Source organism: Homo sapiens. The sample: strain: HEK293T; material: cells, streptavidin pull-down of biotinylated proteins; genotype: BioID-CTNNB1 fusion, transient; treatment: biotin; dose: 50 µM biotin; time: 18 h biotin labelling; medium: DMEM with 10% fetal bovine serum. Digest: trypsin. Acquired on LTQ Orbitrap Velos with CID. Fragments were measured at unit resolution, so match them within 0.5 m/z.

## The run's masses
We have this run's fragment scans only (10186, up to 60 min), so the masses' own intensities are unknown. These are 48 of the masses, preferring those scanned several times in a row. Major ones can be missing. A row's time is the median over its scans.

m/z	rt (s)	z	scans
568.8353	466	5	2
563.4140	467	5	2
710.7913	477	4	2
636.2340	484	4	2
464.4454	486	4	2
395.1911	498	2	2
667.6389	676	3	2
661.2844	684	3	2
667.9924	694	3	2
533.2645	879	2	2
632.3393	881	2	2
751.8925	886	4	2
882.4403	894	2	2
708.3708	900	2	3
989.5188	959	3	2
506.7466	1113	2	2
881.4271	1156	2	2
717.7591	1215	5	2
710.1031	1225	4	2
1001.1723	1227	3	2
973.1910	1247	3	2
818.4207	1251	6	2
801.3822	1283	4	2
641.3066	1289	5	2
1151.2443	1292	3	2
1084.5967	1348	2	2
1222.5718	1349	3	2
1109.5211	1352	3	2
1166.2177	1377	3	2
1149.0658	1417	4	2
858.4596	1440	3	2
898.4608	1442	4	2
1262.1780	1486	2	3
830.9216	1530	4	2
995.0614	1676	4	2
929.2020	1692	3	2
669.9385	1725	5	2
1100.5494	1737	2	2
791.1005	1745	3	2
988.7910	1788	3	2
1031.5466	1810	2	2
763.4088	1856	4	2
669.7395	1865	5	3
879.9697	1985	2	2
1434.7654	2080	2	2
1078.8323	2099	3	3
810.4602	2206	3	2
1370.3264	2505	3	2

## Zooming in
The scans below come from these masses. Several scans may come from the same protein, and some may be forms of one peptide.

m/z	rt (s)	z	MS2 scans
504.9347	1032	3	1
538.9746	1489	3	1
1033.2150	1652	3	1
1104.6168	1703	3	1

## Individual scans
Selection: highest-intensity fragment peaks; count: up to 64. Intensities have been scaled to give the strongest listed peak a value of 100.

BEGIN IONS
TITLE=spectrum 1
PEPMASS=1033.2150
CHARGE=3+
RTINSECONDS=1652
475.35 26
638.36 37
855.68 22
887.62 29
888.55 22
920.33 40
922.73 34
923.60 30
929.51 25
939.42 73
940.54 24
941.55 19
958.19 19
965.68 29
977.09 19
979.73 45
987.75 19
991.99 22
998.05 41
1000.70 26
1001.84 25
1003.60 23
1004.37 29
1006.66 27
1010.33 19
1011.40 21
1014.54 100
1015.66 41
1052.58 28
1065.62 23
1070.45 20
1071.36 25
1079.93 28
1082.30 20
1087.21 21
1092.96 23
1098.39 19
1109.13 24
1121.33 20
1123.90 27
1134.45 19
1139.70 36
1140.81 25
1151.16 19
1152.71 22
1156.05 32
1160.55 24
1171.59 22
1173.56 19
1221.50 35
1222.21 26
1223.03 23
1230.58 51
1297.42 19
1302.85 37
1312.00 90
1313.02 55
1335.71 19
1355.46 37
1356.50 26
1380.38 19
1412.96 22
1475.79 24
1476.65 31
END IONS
Labelled peaks: 475.35: y4 | 638.36: y5 +Y | 939.42: y8 +STL | 1052.58: y9 +L | 1139.70: y10 +S | 958.19: y17++ | 1134.45: y21++ | 1014.54: b10 | 887.62: b17++ | 922.73: b18++ +A | 979.73: b19++ +L | 1173.56: b23++ | 1230.58: b24++ +L | 1312.00: b25++ +Y | 1355.46: b26++ +S | 1475.79: b28++ +LQ | 940.54: y8 13C | 1015.66: b10 13C | 1140.81: y10 13C
Candidate sequences:
1. LHAGPEPQALPAFSDLEALSLSTLYSLQK at M+1 (85%)
From: RING finger protein unkempt homolog (UNK, Q9C0B0)

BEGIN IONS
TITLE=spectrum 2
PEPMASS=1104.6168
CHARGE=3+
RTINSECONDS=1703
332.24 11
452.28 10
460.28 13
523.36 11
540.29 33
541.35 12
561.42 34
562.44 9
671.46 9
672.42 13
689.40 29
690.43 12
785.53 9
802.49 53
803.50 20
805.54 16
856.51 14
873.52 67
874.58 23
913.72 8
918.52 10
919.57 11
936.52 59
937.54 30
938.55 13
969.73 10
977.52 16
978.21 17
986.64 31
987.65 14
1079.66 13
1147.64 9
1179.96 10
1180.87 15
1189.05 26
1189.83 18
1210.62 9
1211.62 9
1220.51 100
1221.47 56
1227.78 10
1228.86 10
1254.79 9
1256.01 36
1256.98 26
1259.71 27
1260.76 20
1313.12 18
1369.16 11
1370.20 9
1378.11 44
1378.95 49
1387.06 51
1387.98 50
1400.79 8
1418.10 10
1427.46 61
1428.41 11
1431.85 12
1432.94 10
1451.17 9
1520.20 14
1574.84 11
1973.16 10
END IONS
Labelled peaks: 332.24: y3 +GQK | 460.28: y4 +Q | 561.42: y5 +T | 689.40: y6 +Q | 802.49: y7 +L | 873.52: y8 +A | 986.64: y9 +L | 1227.78: y11 +LQ | 969.73: y19++ | 1189.05: y23++ | 1387.06: y27++ | 1451.17: y29++ +GA | 540.29: b6 | 805.54: b9 +PPA | 936.52: b10 +M | 1259.71: b13 +PLL | 1431.85: b15 +N[Deamidated]G | 1220.51: b25++ | 1256.01: b26++ +A | 672.42: y6-NH3 | 785.53: y7-NH3 | 856.51: y8-NH3 | 1179.96: y23-H2O++ | 452.28: b5-NH3 | 523.36: b6-NH3 | 918.52: b10-H2O | 919.57: b10-NH3 | 977.52: b21-H2O++ | 1418.10: b29-H2O++ | 541.35: b6 13C | 562.44: y5 13C | 690.43: y6 13C | 803.50: y7 13C | 874.58: y8 13C | 937.54: b10 13C | 987.65: y9 13C | 1260.76: b13 13C | 1432.94: b15 13C
Candidate sequences:
1. QGLLGAPPAMPLLN[Deamidated]GPALSTALLQLALQTQGQK (70%)
2. QGLLGAPPAMPLLNGPALSTALLQ[Deamidated]LALQTQGQK (10%)
The peaks do not settle the modification site.
From: Isoform 2 of Ribonucleoprotein PTB-binding 1 (RAVER1, Q8IY67-2) (or a close relative), if the peptide is right

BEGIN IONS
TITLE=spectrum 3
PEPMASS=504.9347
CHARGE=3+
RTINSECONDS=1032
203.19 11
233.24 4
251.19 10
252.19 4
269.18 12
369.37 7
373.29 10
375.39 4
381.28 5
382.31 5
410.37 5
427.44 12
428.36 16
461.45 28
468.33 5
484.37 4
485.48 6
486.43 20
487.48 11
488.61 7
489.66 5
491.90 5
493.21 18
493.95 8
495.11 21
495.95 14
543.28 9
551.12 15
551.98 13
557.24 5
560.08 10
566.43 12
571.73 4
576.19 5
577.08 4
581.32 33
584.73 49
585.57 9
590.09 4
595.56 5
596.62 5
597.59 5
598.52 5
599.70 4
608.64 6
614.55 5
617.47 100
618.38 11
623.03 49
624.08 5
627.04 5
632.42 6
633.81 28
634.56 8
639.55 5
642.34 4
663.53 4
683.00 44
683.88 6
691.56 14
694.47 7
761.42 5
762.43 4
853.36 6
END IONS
Labelled peaks: 632.42: y5 | 761.42: y6 +E | 381.28: y6++ | 566.43: y9++ +EKL | 623.03: y10++ +L | 691.56: y11++ +H | 461.45: y11+++ | 269.18: b2 +MH | 251.19: b2-H2O | 617.47: b10-H2O++
Candidate sequences:
1. MHLEKLEEQLSR (99%)
From: Protein Spindly (SPDL1, Q96EA4)

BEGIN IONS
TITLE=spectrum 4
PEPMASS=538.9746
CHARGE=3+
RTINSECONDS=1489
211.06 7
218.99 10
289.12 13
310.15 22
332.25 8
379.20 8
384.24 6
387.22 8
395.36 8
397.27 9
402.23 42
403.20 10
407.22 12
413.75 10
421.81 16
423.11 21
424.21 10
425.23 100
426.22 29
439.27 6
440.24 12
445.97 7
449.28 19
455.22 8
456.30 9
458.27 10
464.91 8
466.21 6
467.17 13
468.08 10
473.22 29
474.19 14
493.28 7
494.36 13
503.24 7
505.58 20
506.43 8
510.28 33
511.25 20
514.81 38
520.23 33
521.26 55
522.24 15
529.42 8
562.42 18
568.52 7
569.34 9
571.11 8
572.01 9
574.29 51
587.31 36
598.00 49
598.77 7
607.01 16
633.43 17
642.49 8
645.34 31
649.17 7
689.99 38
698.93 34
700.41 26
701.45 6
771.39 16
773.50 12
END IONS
Labelled peaks: 289.12: y2 +NR | 402.23: y3 +L | 473.22: y4 +A | 574.29: y5 +T | 645.34: y6 +A | 773.50: y7 +Q | 387.22: y7++ | 458.27: y9++ +AA | 514.81: y10++ +I | 607.01: y12++ +AL | 642.49: y13++ +A | 698.93: y14++ +L | 218.99: b2 +SM | 332.25: b3 +L | 587.31: b6 +AAL | 700.41: b7 +I | 771.39: b8 +A | 421.81: b9++ +A | 521.26: b11++ +QA | 572.01: b12++ +T | 384.24: y3-H2O | 455.22: y4-H2O | 456.30: b5-H2O or y4-NH3 | 701.45: b7 13C
Candidate sequences:
1. SMLAALIAAQATALNR (99%)
From: Isoform 2 of Ribonucleoprotein PTB-binding 1 (RAVER1, Q8IY67-2) (or a close relative)

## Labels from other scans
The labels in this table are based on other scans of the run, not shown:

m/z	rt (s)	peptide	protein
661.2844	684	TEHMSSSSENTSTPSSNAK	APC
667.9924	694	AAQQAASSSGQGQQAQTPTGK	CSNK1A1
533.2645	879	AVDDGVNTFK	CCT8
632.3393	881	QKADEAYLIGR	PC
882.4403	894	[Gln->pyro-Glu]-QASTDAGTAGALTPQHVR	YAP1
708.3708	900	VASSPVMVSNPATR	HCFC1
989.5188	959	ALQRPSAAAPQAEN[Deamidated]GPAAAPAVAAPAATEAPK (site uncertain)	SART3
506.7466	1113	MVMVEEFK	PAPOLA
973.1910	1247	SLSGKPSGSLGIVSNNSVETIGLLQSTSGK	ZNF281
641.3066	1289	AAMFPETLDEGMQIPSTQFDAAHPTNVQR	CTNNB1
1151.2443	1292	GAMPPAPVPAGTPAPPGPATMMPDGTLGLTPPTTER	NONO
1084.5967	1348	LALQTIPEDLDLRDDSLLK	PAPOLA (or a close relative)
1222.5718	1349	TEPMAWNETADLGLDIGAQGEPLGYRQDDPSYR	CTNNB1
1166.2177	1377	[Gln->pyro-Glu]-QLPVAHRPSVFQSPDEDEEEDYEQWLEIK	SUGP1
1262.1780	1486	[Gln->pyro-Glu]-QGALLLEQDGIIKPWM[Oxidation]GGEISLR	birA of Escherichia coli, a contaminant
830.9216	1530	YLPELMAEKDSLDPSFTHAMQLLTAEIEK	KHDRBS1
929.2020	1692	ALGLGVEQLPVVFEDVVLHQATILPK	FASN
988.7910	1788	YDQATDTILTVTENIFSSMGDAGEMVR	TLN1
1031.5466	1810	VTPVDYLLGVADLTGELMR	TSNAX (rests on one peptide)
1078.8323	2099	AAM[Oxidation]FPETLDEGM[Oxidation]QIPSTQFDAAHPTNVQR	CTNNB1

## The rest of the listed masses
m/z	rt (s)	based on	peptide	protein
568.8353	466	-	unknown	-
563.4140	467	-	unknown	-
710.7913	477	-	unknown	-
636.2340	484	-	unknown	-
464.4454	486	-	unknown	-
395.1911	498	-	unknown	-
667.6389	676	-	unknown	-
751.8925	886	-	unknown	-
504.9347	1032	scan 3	MHLEKLEEQLSR	SPDL1
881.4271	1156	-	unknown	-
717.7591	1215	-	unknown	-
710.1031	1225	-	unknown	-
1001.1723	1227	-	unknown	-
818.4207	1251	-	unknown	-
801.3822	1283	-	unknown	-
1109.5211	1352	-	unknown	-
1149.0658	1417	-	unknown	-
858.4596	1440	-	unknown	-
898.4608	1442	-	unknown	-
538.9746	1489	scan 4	SMLAALIAAQATALNR	RAVER1 (or a close relative)
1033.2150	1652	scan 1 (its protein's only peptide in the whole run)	LHAGPEPQALPAFSDLEALSLSTLYSLQK at M+1	UNK (rests on one peptide)
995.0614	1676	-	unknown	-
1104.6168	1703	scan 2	QGLLGAPPAMPLLN[Deamidated]GPALSTALLQLALQTQGQK (uncertain)	RAVER1 (or a close relative), if the peptide is right
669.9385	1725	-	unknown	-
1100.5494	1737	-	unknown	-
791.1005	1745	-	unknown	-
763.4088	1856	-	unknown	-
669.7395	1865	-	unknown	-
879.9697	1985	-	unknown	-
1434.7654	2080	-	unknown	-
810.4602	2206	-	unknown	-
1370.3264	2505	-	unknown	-